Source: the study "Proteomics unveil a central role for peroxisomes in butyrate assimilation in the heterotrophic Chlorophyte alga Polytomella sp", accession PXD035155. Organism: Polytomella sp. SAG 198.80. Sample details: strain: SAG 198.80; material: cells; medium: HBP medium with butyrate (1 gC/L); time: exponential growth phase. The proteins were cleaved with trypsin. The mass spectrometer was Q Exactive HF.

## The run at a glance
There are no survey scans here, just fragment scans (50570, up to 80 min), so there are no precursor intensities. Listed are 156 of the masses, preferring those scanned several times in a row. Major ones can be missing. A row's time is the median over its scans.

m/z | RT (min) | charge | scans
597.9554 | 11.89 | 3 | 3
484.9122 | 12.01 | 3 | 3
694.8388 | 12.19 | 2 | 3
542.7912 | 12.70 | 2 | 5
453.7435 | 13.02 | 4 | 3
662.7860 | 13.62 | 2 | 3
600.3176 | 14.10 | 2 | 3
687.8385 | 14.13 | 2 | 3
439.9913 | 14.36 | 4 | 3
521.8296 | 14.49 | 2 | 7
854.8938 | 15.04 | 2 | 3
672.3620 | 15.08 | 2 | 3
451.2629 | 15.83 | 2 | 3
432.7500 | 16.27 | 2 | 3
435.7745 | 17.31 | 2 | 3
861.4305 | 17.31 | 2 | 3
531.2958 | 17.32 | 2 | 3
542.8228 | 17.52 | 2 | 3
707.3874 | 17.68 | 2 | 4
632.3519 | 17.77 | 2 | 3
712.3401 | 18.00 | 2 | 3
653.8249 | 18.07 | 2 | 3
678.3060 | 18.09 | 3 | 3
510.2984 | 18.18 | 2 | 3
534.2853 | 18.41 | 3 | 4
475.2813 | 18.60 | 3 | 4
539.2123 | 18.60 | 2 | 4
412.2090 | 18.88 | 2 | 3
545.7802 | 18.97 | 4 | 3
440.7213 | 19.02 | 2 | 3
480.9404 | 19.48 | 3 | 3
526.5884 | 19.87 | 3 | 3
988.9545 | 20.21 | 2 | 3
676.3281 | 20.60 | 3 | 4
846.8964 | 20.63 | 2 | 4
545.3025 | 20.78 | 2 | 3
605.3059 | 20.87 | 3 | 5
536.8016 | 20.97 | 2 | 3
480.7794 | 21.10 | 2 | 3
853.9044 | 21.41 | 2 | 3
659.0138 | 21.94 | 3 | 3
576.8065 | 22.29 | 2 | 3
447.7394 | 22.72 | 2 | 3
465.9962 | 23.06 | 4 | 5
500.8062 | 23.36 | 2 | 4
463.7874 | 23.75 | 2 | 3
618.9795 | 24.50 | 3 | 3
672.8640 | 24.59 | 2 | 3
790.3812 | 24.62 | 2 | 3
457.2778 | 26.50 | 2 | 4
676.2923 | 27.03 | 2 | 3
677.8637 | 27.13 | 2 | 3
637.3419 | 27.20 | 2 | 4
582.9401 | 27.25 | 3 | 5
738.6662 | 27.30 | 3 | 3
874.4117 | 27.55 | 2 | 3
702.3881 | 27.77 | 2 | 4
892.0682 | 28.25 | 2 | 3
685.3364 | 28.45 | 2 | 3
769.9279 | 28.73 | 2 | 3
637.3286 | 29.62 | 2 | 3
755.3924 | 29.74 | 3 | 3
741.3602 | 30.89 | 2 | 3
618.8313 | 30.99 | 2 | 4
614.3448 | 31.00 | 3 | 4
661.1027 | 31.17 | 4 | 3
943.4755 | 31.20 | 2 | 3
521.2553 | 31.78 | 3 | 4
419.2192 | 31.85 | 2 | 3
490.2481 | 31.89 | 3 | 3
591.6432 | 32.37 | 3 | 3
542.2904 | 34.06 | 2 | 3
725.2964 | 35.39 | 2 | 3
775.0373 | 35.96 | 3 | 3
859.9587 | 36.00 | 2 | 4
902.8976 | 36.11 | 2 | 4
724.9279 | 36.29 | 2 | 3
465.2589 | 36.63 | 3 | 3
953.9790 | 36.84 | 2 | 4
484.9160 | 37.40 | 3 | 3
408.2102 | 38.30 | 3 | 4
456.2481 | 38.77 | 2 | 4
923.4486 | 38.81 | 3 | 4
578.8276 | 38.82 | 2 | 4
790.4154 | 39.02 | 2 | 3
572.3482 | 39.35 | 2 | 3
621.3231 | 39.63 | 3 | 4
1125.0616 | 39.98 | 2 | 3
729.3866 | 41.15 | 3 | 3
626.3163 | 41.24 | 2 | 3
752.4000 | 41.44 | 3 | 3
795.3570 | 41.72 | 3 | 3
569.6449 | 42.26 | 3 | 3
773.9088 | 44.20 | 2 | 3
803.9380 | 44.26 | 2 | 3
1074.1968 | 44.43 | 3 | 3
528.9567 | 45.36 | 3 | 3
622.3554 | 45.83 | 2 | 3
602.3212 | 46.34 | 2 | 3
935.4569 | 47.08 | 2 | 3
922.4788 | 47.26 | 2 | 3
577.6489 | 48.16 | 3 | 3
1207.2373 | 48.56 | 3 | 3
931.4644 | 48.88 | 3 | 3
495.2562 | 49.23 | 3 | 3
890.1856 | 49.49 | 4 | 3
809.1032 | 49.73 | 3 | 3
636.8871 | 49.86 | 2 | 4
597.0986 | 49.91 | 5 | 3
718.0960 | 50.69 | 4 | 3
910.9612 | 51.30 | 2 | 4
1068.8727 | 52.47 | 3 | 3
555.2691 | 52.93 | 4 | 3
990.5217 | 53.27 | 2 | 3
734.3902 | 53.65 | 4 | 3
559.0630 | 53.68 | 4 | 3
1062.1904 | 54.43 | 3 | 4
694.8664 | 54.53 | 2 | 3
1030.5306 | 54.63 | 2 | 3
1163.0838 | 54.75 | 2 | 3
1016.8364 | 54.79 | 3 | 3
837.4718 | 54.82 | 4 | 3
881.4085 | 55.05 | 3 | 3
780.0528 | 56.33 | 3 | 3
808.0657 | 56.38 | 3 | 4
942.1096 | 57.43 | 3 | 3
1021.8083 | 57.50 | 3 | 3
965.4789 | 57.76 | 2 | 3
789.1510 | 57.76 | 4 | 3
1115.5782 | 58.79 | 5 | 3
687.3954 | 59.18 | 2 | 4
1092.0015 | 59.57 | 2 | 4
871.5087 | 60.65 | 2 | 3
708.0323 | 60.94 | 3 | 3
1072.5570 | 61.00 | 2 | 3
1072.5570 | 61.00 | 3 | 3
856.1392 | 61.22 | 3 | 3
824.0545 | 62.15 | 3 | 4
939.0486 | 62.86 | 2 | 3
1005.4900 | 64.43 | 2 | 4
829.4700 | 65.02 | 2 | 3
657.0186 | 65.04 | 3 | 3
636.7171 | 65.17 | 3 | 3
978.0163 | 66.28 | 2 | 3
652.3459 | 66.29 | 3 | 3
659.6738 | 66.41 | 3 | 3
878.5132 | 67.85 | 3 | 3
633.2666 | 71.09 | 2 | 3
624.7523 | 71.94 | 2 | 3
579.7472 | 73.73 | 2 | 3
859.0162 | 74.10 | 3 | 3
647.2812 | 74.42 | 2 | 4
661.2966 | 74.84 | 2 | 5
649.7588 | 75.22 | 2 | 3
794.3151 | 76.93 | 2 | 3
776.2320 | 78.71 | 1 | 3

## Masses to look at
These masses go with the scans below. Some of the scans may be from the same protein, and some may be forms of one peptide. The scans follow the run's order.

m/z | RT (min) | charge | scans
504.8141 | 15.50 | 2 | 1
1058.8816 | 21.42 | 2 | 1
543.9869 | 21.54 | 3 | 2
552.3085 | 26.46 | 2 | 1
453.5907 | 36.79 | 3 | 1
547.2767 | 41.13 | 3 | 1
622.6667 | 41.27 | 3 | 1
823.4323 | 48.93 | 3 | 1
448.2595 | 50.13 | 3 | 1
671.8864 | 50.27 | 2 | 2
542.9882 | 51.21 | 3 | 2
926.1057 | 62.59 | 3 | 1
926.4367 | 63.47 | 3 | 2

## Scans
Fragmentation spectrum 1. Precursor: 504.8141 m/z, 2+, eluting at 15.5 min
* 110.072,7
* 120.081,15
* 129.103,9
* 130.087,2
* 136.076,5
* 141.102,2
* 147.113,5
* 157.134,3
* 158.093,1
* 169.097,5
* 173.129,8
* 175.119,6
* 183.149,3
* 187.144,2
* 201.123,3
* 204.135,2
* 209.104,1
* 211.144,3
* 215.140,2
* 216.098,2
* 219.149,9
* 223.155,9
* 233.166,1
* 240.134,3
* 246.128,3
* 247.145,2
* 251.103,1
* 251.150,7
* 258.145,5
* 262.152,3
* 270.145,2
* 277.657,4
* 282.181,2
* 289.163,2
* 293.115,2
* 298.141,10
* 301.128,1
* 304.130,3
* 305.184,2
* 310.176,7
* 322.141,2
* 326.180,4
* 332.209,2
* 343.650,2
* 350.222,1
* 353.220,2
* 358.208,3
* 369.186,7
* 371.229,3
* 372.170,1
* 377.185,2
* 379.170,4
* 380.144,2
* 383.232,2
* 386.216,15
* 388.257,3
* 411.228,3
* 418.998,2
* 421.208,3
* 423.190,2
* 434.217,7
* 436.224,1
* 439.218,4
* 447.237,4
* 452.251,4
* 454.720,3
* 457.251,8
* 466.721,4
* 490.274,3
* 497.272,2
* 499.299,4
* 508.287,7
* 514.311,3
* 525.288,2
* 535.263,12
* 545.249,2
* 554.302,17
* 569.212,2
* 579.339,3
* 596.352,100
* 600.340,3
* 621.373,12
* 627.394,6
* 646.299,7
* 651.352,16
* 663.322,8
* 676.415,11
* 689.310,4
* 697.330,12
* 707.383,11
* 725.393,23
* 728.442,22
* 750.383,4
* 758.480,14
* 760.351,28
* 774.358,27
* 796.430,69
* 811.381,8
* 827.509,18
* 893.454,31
Peptide: HIVSALLQK - 90%
Protein: 3-beta hydroxysteroid dehydrogenase/isomerase domain-containing protein (PPAR00522_LOCUS6139, A0A7S0URQ3, Polytomella parva)
Annotated peaks: {"758.480": "y7", "621.373": "b6", "223.155": "a2", "129.103": "y1-18", "251.150": "b2", "110.072": "Imm-H", "508.287": "b5", "147.113": "y1", "258.145": "y2-17", "490.274": "b5-18", "371.229": "y3-17", "388.257": "y3", "332.209": "b3-18", "130.087": "y1-17", "350.222": "b3"}
Probable co-eluting peptide: LPAEPIPGGR (2+, m/z 503.79): y1 175.119, b2 211.144, b3 282.181, y3 289.163, y4 386.216, b4 411.228, y5 499.299, y6 596.352, y7 725.393, y8 796.430

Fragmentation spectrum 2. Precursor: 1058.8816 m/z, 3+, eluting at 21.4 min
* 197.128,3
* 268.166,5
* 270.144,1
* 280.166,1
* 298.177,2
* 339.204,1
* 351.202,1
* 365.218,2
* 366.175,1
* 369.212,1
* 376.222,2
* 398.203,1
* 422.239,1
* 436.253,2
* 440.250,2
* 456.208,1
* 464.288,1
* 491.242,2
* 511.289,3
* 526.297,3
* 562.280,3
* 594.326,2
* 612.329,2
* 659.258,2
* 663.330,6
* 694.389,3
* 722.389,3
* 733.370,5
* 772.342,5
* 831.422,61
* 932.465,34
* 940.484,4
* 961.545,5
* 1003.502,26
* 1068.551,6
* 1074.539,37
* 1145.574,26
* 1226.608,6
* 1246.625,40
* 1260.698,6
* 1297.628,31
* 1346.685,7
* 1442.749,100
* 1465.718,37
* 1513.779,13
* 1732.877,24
Peptide: AAQSN[+0.9840]GEIKPAASAPAPVAPVTAAATPATADASAK - 85% or none of these - 15%
Protein: Uncharacterized protein (PPAR00522_LOCUS3535, A0A7S0URC0, Polytomella parva)
Annotated peaks: {"1442.749": "y16", "831.422": "y9", "1246.625": "y14", "1465.718": "b16", "1074.539": "y12", "932.465": "y10", "1297.628": "b14", "1003.502": "y11", "1145.574": "y13", "1732.877": "b19", "1513.779": "y17", "1068.551": "b11", "1226.608": "b13", "663.330": "y7", "733.370": "b16^2+", "772.342": "b8", "268.166": "int(APV)", "562.280": "y6", "511.289": "int(PVTAAA)", "197.128": "int(PV)", "298.177": "int(PVT)", "440.250": "int(PVTAA)", "659.258": "b7", "365.218": "int(PAPV)", "436.253": "int(PAPVA)", "376.222": "y4", "491.242": "y5", "398.203": "int(PAASA)", "369.212": "int(APVT)", "456.208": "int(PATAD)", "339.204": "int(APVA)", "464.288": "int(PVAPV)", "280.166": "int(PVT-18)", "270.144": "int(ATP)"}

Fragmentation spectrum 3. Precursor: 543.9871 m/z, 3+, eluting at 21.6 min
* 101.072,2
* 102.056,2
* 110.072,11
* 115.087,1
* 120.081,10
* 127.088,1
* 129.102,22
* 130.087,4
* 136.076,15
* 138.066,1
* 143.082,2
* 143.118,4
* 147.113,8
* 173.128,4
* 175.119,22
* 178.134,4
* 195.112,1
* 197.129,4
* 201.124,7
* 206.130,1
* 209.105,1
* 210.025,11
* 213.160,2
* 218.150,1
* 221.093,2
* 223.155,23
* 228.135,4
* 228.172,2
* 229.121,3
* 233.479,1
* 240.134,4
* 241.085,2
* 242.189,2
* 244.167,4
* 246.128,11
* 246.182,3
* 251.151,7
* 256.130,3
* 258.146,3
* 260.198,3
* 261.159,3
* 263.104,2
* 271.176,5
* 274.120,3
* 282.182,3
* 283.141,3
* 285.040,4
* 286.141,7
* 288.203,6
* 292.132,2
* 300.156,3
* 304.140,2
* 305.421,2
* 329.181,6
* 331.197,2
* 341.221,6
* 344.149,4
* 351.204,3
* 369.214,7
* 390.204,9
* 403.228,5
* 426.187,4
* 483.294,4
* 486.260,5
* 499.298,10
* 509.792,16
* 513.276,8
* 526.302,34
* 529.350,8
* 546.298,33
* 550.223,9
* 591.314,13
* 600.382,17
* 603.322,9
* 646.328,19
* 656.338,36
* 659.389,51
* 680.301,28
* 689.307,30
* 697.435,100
Peptide: none found

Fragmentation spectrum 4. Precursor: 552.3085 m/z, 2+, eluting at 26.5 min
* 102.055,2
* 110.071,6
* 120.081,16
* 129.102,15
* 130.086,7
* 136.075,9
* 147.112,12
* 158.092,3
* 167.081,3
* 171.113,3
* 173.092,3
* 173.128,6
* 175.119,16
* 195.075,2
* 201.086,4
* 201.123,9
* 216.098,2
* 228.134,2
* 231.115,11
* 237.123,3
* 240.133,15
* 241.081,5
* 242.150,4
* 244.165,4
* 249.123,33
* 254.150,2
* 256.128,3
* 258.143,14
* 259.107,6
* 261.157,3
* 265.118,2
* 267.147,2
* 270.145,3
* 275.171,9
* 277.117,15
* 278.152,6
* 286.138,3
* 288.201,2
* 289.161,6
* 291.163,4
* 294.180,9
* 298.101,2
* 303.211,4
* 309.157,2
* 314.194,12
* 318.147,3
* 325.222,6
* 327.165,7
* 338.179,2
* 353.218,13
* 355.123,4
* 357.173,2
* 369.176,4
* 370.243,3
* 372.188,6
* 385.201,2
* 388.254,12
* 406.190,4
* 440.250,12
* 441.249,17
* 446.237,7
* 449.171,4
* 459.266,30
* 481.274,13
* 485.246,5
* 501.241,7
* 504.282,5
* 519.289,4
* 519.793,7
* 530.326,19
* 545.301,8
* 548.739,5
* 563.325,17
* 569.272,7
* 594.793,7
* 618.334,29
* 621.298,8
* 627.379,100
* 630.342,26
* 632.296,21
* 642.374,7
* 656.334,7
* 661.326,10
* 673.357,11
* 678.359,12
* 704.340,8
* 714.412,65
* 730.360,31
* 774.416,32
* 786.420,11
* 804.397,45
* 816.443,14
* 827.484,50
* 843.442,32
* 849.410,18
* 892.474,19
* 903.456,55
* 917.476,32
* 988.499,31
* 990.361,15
Peptide: EFLSPAALQK - 99%
Protein: Uncharacterized protein (PPAR00522_LOCUS3535, A0A7S0URC0, Polytomella parva)
Annotated peaks: {"627.379": "y6", "714.412": "y7", "249.123": "a2", "530.326": "y5", "120.081": "Imm-F", "240.133": "int(PAA)", "277.117": "b2", "129.102": "y1-18", "258.143": "y2-17", "353.218": "int(PAAL)", "481.274": "int(PAALQ)", "147.112": "y1", "388.254": "y3", "314.194": "y6^2+", "275.171": "y2", "327.165": "int(SPAA)", "130.086": "y1-17", "259.107": "b2-18", "372.188": "b3-18", "370.243": "y3-18", "256.128": "int(SPA)", "102.055": "a1"}

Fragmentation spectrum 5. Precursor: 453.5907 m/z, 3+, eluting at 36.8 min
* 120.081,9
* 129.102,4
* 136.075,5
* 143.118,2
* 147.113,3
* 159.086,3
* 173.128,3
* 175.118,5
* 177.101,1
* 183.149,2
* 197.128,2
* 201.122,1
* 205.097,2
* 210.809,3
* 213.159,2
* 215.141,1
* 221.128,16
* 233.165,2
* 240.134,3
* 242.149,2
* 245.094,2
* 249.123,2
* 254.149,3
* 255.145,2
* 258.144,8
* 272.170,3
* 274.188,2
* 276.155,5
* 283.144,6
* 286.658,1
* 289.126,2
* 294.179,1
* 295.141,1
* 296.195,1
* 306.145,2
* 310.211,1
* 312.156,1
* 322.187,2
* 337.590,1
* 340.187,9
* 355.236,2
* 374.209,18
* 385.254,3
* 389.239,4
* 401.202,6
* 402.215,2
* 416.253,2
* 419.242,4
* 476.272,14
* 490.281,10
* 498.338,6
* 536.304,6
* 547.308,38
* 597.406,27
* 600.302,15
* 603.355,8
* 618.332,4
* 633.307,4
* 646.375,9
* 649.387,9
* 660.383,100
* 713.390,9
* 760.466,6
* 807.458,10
Peptide: LLM[+15.9949]PELVASIEK - 99%
Protein: Malate dehydrogenase (PPAR00522_LOCUS17819, A0A6U0Y689, Polytomella parva)
Annotated peaks: {"547.308": "y5", "374.209": "b3", "600.302": "b5", "476.272": "y4", "649.387": "b6-64", "646.375": "y6", "340.187": "int(PEL)", "713.390": "b6", "258.144": "y2-18", "536.304": "b5-64", "401.202": "int(ASIE)", "276.155": "y2", "129.102": "y1-18", "389.239": "y3", "147.113": "y1", "310.211": "b3-64"}

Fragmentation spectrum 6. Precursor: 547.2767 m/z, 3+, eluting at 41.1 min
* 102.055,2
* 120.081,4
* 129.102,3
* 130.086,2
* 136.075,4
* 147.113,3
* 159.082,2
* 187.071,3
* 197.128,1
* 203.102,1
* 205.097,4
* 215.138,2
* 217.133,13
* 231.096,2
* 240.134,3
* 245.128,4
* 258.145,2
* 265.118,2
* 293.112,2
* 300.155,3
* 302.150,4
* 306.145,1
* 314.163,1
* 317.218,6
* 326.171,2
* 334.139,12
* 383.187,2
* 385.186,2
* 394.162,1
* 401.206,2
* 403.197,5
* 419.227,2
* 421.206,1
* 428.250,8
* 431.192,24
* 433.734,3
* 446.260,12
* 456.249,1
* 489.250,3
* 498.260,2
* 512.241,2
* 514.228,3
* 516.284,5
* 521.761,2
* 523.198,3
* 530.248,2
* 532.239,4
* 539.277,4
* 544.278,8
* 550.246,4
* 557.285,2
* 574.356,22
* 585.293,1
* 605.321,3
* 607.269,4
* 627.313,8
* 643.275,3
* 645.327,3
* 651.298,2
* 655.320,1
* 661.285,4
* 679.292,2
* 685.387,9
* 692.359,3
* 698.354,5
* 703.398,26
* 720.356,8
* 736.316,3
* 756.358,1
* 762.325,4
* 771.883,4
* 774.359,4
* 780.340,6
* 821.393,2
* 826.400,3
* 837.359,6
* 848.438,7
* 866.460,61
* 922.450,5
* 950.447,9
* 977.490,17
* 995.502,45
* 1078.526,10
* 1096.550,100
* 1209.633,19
Peptide: PFGEITEYEKEGLK - 99%
Protein: Malate dehydrogenase (PPAR00522_LOCUS17819, A0A6U0Y689, Polytomella parva)
Annotated peaks: {"1096.550": "y9", "866.460": "y7", "995.502": "y8", "703.398": "y6", "431.192": "b4", "574.356": "y5", "1209.633": "y10", "977.490": "y8-18", "217.133": "a2", "446.260": "y4", "334.139": "int(FGE)", "685.387": "y6-18", "544.278": "b5", "627.313": "b6-18", "428.250": "y4-18", "317.218": "y3", "698.354": "y12^2+", "403.197": "a4", "516.284": "a5", "774.359": "b7", "245.128": "b2", "205.097": "int(FG)", "136.075": "Imm-Y", "550.246": "int(EYEK)", "120.081": "Imm-F", "302.150": "b3", "771.883": "y13^2+", "129.102": "y1-18", "605.321": "y10^2+", "300.155": "int(GEI)", "187.071": "int(GE)", "645.327": "b6", "433.734": "y7^2+", "147.113": "y1", "240.134": "int(EK-18)", "489.250": "y8-18^2+", "215.138": "int(IT)", "401.206": "int(GEIT)", "130.086": "y1-17", "231.096": "int(TE)", "293.112": "int(EY)", "258.145": "int(EK)", "498.260": "y8^2+", "102.055": "Imm-E", "265.118": "int(EY-28)", "197.128": "int(IT-18)", "756.358": "b7-18", "394.162": "int(TEY)", "421.206": "int(YEK)", "203.102": "int(TE-28)"}

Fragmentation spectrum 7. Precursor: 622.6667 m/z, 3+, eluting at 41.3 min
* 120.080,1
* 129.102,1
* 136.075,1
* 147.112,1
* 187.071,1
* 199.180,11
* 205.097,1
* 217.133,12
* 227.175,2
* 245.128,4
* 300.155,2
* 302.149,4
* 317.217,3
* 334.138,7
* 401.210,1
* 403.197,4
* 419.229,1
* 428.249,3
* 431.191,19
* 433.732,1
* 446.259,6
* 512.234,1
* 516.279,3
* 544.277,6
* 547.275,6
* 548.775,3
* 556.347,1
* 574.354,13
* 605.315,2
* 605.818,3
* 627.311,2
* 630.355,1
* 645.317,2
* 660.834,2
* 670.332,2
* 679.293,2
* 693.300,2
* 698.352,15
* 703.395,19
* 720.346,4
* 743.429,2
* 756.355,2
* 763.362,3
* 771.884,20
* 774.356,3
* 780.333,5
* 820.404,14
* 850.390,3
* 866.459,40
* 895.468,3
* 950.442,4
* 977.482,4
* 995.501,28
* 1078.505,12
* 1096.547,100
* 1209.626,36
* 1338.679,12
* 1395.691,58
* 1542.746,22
Compared with scan 6, the neutral mass is about 226.17 Da heavier. The peaks in common include that scan's y7, y7^2+, y8, y9, y10, y10^2+, y12^2+ and y13^2+.
Peptide: IIPFGEITEYEKEGLK - 99%
Protein: Malate dehydrogenase (PPAR00522_LOCUS17819, A0A6U0Y689, Polytomella parva)
Annotated peaks: {"1096.547": "y9", "1395.691": "y12", "866.459": "y7", "1209.626": "y10", "995.501": "y8", "1542.746": "y13", "771.884": "y13^2+", "703.395": "y6", "431.191": "int(PFGE)", "698.352": "y12^2+", "820.404": "y14^2+", "574.354": "y5", "217.133": "int(PF-28)", "1338.679": "y11", "199.180": "a2", "334.138": "int(FGE)", "544.277": "int(PFGEI)", "547.275": "y14^3+", "446.259": "y4", "977.482": "y8-18", "245.128": "int(PF)", "302.149": "int(PFG)", "317.217": "y3", "428.249": "y4-18", "605.818": "y10^2+ 13C", "548.775": "y9^2+", "227.175": "b2", "660.834": "y11-18^2+", "605.315": "y10^2+", "645.317": "int(PFGEIT)", "300.155": "int(GEI)", "129.102": "y1-18", "205.097": "int(FG)", "120.080": "Imm-F", "433.732": "y7^2+", "556.347": "y5-18", "147.112": "y1", "187.071": "int(GE)", "136.075": "Imm-Y"}

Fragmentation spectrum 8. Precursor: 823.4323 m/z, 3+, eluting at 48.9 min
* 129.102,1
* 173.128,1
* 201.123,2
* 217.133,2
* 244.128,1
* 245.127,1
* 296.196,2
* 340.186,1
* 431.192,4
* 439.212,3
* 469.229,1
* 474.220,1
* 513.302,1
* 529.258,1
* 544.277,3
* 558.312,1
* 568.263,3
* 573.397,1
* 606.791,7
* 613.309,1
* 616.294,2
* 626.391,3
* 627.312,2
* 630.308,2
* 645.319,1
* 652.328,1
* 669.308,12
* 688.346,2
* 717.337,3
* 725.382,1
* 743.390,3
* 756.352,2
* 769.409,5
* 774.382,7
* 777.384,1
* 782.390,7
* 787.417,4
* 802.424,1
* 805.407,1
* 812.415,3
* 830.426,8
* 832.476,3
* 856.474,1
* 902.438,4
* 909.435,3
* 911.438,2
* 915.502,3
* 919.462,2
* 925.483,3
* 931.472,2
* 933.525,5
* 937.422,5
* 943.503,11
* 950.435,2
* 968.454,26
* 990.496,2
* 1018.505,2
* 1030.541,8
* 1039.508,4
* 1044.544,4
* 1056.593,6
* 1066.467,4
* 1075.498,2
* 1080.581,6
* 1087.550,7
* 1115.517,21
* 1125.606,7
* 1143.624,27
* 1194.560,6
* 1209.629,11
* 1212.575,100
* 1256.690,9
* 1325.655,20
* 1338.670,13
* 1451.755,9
Peptide: VTLSTEGVDKIIPFGEITEYEK - 99%
Protein: Malate dehydrogenase (PPAR00522_LOCUS17819, A0A6U0Y689, Polytomella parva)
Annotated peaks: {"1212.575": "y10", "1143.624": "b11", "968.454": "y8", "1115.517": "y9", "1325.655": "y11", "669.308": "y5", "1256.690": "b12", "1030.541": "b10", "782.390": "y6", "1125.606": "b11-18", "606.791": "y10^2+", "1194.560": "y10-18", "769.409": "b8-18", "902.438": "b9", "431.192": "int(PFGE)", "787.417": "b8", "568.263": "y4", "439.212": "y3", "544.277": "int(PFGEI)", "201.123": "b2", "911.438": "y7", "688.346": "b7", "296.196": "b3-18", "217.133": "int(PF-28)", "950.435": "y8-18", "173.128": "a2", "244.128": "int(DK)", "129.102": "y1-18", "645.319": "int(PFGEIT)", "613.309": "b6-18", "245.127": "int(PF)"}

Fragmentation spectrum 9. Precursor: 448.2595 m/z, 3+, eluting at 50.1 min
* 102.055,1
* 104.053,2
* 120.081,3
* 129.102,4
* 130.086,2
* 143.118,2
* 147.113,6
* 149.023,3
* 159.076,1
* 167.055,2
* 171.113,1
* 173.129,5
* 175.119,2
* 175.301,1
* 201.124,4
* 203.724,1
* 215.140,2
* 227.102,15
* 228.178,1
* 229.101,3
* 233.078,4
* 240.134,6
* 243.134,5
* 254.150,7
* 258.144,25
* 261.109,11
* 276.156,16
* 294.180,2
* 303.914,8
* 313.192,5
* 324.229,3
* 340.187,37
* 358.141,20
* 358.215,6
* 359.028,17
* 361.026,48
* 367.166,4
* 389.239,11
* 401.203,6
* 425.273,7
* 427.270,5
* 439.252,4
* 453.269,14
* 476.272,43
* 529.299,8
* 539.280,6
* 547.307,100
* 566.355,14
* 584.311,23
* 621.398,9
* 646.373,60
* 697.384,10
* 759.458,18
Against scan 5, this peptide measures about 15.99 Da lighter. Shared peaks include scan 5's y1, y2, y3, y4, y5 and y6. Moved by the same mass: scan 5's b3 to 358.215, b5 to 584.311.
Peptide: LLMPELVASIEK - 99%
Protein: Malate dehydrogenase (PPAR00522_LOCUS17819, A0A6U0Y689, Polytomella parva)
Annotated peaks: {"547.307": "y5", "646.373": "y6", "476.272": "y4", "340.187": "int(PEL)", "258.144": "y2-18", "584.311": "b5", "358.141": "int(MPE)", "759.458": "y7", "276.156": "y2", "227.102": "int(PE)", "389.239": "y3", "529.299": "y5-18", "401.203": "int(ASIE)", "147.113": "y1", "358.215": "b3", "243.134": "int(EL)", "173.129": "int(SI-28)", "439.252": "int(PELV)", "129.102": "y1-18", "201.124": "int(SI)", "229.101": "int(MP)", "130.086": "y1-17", "143.118": "int(VA-28)", "104.053": "Imm-M", "215.140": "int(EL-28)", "171.113": "int(VA)", "102.055": "Imm-E", "159.076": "int(AS)"}

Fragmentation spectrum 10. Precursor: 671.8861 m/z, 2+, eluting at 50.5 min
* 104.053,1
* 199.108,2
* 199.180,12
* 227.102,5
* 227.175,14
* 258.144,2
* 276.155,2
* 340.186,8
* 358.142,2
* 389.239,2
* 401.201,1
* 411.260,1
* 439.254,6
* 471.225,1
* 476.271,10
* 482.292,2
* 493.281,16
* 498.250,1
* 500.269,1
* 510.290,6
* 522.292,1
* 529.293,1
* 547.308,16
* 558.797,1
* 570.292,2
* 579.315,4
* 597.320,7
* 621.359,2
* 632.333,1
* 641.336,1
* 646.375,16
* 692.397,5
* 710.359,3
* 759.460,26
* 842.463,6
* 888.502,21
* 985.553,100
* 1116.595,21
Same neutral mass as scan 9, in a different charge state and at about the same time. Recurring here: that scan's y2, y3, y4, y5, y6 and y7.
Peptide: LLMPELVASIEK - 99%
Protein: Malate dehydrogenase (PPAR00522_LOCUS17819, A0A6U0Y689, Polytomella parva)
Annotated peaks: {"985.553": "y9", "759.460": "y7", "1116.595": "y10", "888.502": "y8", "547.308": "y5", "493.281": "y9^2+", "646.375": "y6", "227.175": "b2", "199.180": "a2", "476.271": "y4", "340.186": "int(PEL)", "597.320": "int(PELVAS)", "439.254": "int(PELV)", "510.290": "int(PELVA)", "227.102": "int(PE)", "358.142": "int(MPE)", "199.108": "int(PE-28)", "389.239": "y3", "276.155": "y2", "258.144": "y2-18", "471.225": "int(LMPE)", "401.201": "int(ASIE)", "529.293": "y5-18", "558.797": "y10^2+", "104.053": "Imm-M"}

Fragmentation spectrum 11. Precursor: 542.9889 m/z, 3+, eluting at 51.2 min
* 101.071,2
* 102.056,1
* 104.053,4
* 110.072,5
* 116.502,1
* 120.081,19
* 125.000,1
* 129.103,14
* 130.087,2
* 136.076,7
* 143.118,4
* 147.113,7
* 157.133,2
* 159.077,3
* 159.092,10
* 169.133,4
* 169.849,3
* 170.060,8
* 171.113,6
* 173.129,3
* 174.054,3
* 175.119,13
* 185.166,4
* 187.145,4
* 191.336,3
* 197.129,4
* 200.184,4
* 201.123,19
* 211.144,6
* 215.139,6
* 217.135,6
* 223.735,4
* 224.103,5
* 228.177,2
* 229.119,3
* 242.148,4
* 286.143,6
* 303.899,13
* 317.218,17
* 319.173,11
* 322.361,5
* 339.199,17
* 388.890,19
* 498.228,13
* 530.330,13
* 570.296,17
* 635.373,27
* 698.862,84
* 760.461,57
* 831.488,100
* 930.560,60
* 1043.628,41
Relative to scan 10, the neutral mass is about 284.19 Da heavier. Moved by the same mass, divided by the ion's charge: scan 10's y4 to 760.461 (y7 here), y5 to 831.488 (y8 here), y6 to 930.560 (y9 here), y7 to 1043.628 (y10 here), y9^2+ to 635.373 (y12^2+ here).
Peptide: LLMPELVASIEKGVK - 90%
Protein: Malate dehydrogenase (PPAR00522_LOCUS17819, A0A6U0Y689, Polytomella parva)
Annotated peaks: {"831.488": "y8", "930.560": "y9", "760.461": "y7", "1043.628": "y10", "635.373": "y12^2+", "201.123": "int(SI)", "129.103": "y1-18", "147.113": "y1", "171.113": "int(VA)", "143.118": "int(VA-28)", "104.053": "Imm-M", "159.077": "int(AS)", "173.129": "int(SI-28)", "130.087": "y1-17", "102.056": "Imm-E"}

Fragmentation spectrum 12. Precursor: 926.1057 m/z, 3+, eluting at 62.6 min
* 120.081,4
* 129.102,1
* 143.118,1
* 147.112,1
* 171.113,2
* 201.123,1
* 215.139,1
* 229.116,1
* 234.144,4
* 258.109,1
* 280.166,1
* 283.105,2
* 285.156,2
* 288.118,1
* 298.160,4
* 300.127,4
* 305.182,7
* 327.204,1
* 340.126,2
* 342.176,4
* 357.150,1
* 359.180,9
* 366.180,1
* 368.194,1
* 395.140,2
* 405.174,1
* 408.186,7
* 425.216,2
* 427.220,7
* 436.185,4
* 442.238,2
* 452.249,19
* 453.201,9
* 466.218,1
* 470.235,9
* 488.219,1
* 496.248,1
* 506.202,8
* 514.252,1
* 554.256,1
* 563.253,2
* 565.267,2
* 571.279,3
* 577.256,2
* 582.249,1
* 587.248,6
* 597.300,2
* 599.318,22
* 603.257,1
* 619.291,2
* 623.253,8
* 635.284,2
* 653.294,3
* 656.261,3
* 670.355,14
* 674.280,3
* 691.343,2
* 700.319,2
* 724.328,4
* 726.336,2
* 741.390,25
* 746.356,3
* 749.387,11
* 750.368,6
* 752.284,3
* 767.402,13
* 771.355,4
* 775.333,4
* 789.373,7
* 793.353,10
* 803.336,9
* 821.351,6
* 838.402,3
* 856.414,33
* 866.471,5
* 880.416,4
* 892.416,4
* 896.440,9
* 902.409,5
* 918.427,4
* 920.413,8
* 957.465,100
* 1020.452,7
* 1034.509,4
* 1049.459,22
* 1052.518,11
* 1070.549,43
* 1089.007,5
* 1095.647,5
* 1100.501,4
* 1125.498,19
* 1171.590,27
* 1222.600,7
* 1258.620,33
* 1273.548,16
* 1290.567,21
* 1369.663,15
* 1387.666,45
Peptide: GLNGQPTVEC[+57.0215]SFVESTLTDAAFFASK - 99%
Protein: Malate dehydrogenase (PPAR00522_LOCUS17819, A0A6U0Y689, Polytomella parva)
Annotated peaks: {"957.465": "y9", "1387.666": "y13", "1070.549": "y10", "1258.620": "y12", "856.414": "y8", "1171.590": "y11", "741.390": "y7", "599.318": "y5", "1290.567": "b12", "1125.498": "b11-18", "452.249": "y4", "1273.548": "b12-17", "1369.663": "y13-18", "670.355": "y6", "767.402": "b8", "749.387": "b8-18", "896.440": "b9", "470.235": "b5", "427.220": "int(PTVE)", "305.182": "y3", "587.248": "int(PTVEC[+57.0215])", "750.368": "b8-17", "300.127": "int(NGQ)", "234.144": "y2", "120.081": "Imm-F", "342.176": "b4", "674.280": "int(PTVEC[+57.0215]S)", "838.402": "y8-18", "285.156": "b3", "442.238": "a5", "171.113": "b2", "395.140": "int(C[+57.0215]SF)", "405.174": "int(DAAF)", "229.116": "int(VE)", "143.118": "a2", "366.180": "int(AFF)", "201.123": "int(TV)", "288.118": "int(TDA)", "129.102": "y1-18", "258.109": "int(DAA)", "215.139": "int(TL)", "147.112": "y1"}

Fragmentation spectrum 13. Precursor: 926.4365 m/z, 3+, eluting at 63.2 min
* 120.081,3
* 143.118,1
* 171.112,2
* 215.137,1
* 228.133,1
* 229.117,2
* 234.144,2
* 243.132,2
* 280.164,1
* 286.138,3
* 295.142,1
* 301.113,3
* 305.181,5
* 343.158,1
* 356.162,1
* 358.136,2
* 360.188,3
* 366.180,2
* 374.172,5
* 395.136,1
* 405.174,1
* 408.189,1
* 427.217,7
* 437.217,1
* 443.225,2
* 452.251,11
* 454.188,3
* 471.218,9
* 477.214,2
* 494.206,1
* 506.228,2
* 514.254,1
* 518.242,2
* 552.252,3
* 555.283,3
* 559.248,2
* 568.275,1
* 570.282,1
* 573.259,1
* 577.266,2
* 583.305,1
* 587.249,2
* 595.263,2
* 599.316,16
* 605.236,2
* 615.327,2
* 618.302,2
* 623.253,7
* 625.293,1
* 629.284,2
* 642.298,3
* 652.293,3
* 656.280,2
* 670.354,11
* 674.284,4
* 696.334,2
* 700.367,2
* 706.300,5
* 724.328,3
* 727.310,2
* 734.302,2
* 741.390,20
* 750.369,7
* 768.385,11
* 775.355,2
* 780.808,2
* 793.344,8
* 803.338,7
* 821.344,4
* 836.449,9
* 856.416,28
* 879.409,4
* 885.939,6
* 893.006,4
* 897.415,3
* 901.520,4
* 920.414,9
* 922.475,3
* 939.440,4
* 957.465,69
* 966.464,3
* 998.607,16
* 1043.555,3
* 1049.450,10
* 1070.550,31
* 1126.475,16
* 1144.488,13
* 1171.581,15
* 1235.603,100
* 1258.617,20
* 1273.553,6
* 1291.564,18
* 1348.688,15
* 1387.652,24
Relative to scan 12, the neutral mass is about 0.99 Da heavier. Recurring here: that scan's y6, y7, y8, y9, y10, y11, y12 and y13. Shifted by that mass: scan 12's b5 to 471.218, b8 to 768.385, b12 to 1291.564.
Peptide: GLN[+0.9840]GQPTVEC[+57.0215]SFVESTLTDAAFFASK - 98%
Protein: Malate dehydrogenase (PPAR00522_LOCUS17819, A0A6U0Y689, Polytomella parva)
Annotated peaks: {"957.465": "y9", "1070.550": "y10", "856.416": "y8", "1387.652": "y13", "1258.617": "y12", "741.390": "y7", "1291.564": "b12", "1126.475": "b11-18", "599.316": "y5", "1171.581": "y11", "1144.488": "b11", "452.251": "y4", "768.385": "b8", "670.354": "y6", "471.218": "b5", "427.217": "int(PTVE)", "750.369": "b8-18", "1273.553": "b12-18", "305.181": "y3", "879.409": "b9-18", "120.081": "Imm-F", "286.138": "b3", "652.293": "b7-17", "454.188": "b5-17", "301.113": "int(N[+0.9840]GQ)", "587.249": "int(PTVEC[+57.0215])", "234.144": "y2", "443.225": "a5", "229.117": "int(LN[+0.9840])", "171.112": "b2", "366.180": "int(AFF)", "405.174": "int(DAAF)", "494.206": "int(C[+57.0215]SFV)", "215.137": "int(TL)", "395.136": "int(C[+57.0215]SF)", "343.158": "b4", "568.275": "b6", "143.118": "a2", "295.142": "int(FF)", "437.217": "int(AAFF)"}

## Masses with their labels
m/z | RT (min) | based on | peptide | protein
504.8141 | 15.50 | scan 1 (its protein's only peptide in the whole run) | HIVSALLQK | 3-beta hydroxysteroid dehydrogenase/isomerase domain-containing protein (A0A7S0URQ3) (rests on one peptide)
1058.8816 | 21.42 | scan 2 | AAQSN[+0.9840]GEIKPAASAPAPVAPVTAAATPATADASAK | Uncharacterized protein (A0A7S0URC0)
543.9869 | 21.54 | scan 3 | unassigned | -
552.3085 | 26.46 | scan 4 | EFLSPAALQK | Uncharacterized protein (A0A7S0URC0)
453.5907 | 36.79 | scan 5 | LLM[+15.9949]PELVASIEK | Malate dehydrogenase (A0A6U0Y689)
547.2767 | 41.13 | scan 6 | PFGEITEYEKEGLK | Malate dehydrogenase (A0A6U0Y689)
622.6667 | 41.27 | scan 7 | IIPFGEITEYEKEGLK | Malate dehydrogenase (A0A6U0Y689)
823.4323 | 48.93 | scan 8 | VTLSTEGVDKIIPFGEITEYEK | Malate dehydrogenase (A0A6U0Y689)
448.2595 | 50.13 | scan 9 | LLMPELVASIEK | Malate dehydrogenase (A0A6U0Y689)
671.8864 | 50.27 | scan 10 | LLMPELVASIEK | Malate dehydrogenase (A0A6U0Y689)
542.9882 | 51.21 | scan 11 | LLMPELVASIEKGVK | Malate dehydrogenase (A0A6U0Y689)
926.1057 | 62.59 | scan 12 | GLNGQPTVEC[+57.0215]SFVESTLTDAAFFASK | Malate dehydrogenase (A0A6U0Y689)
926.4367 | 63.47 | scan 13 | GLN[+0.9840]GQPTVEC[+57.0215]SFVESTLTDAAFFASK | Malate dehydrogenase (A0A6U0Y689)

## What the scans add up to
- Scans 2 and 4: 2 peptides of Uncharacterized protein (PPAR00522_LOCUS3535, A0A7S0URC0, Polytomella parva). These scans cover residues 22-31 and 218-252 of its 318 residues.
- Scans 5, 6, 7, 8, 9, 10, 11, 12 and 13: 6 peptides of Malate dehydrogenase (PPAR00522_LOCUS17819, A0A6U0Y689, Polytomella parva). These scans cover residues 264-330 of its 335 residues.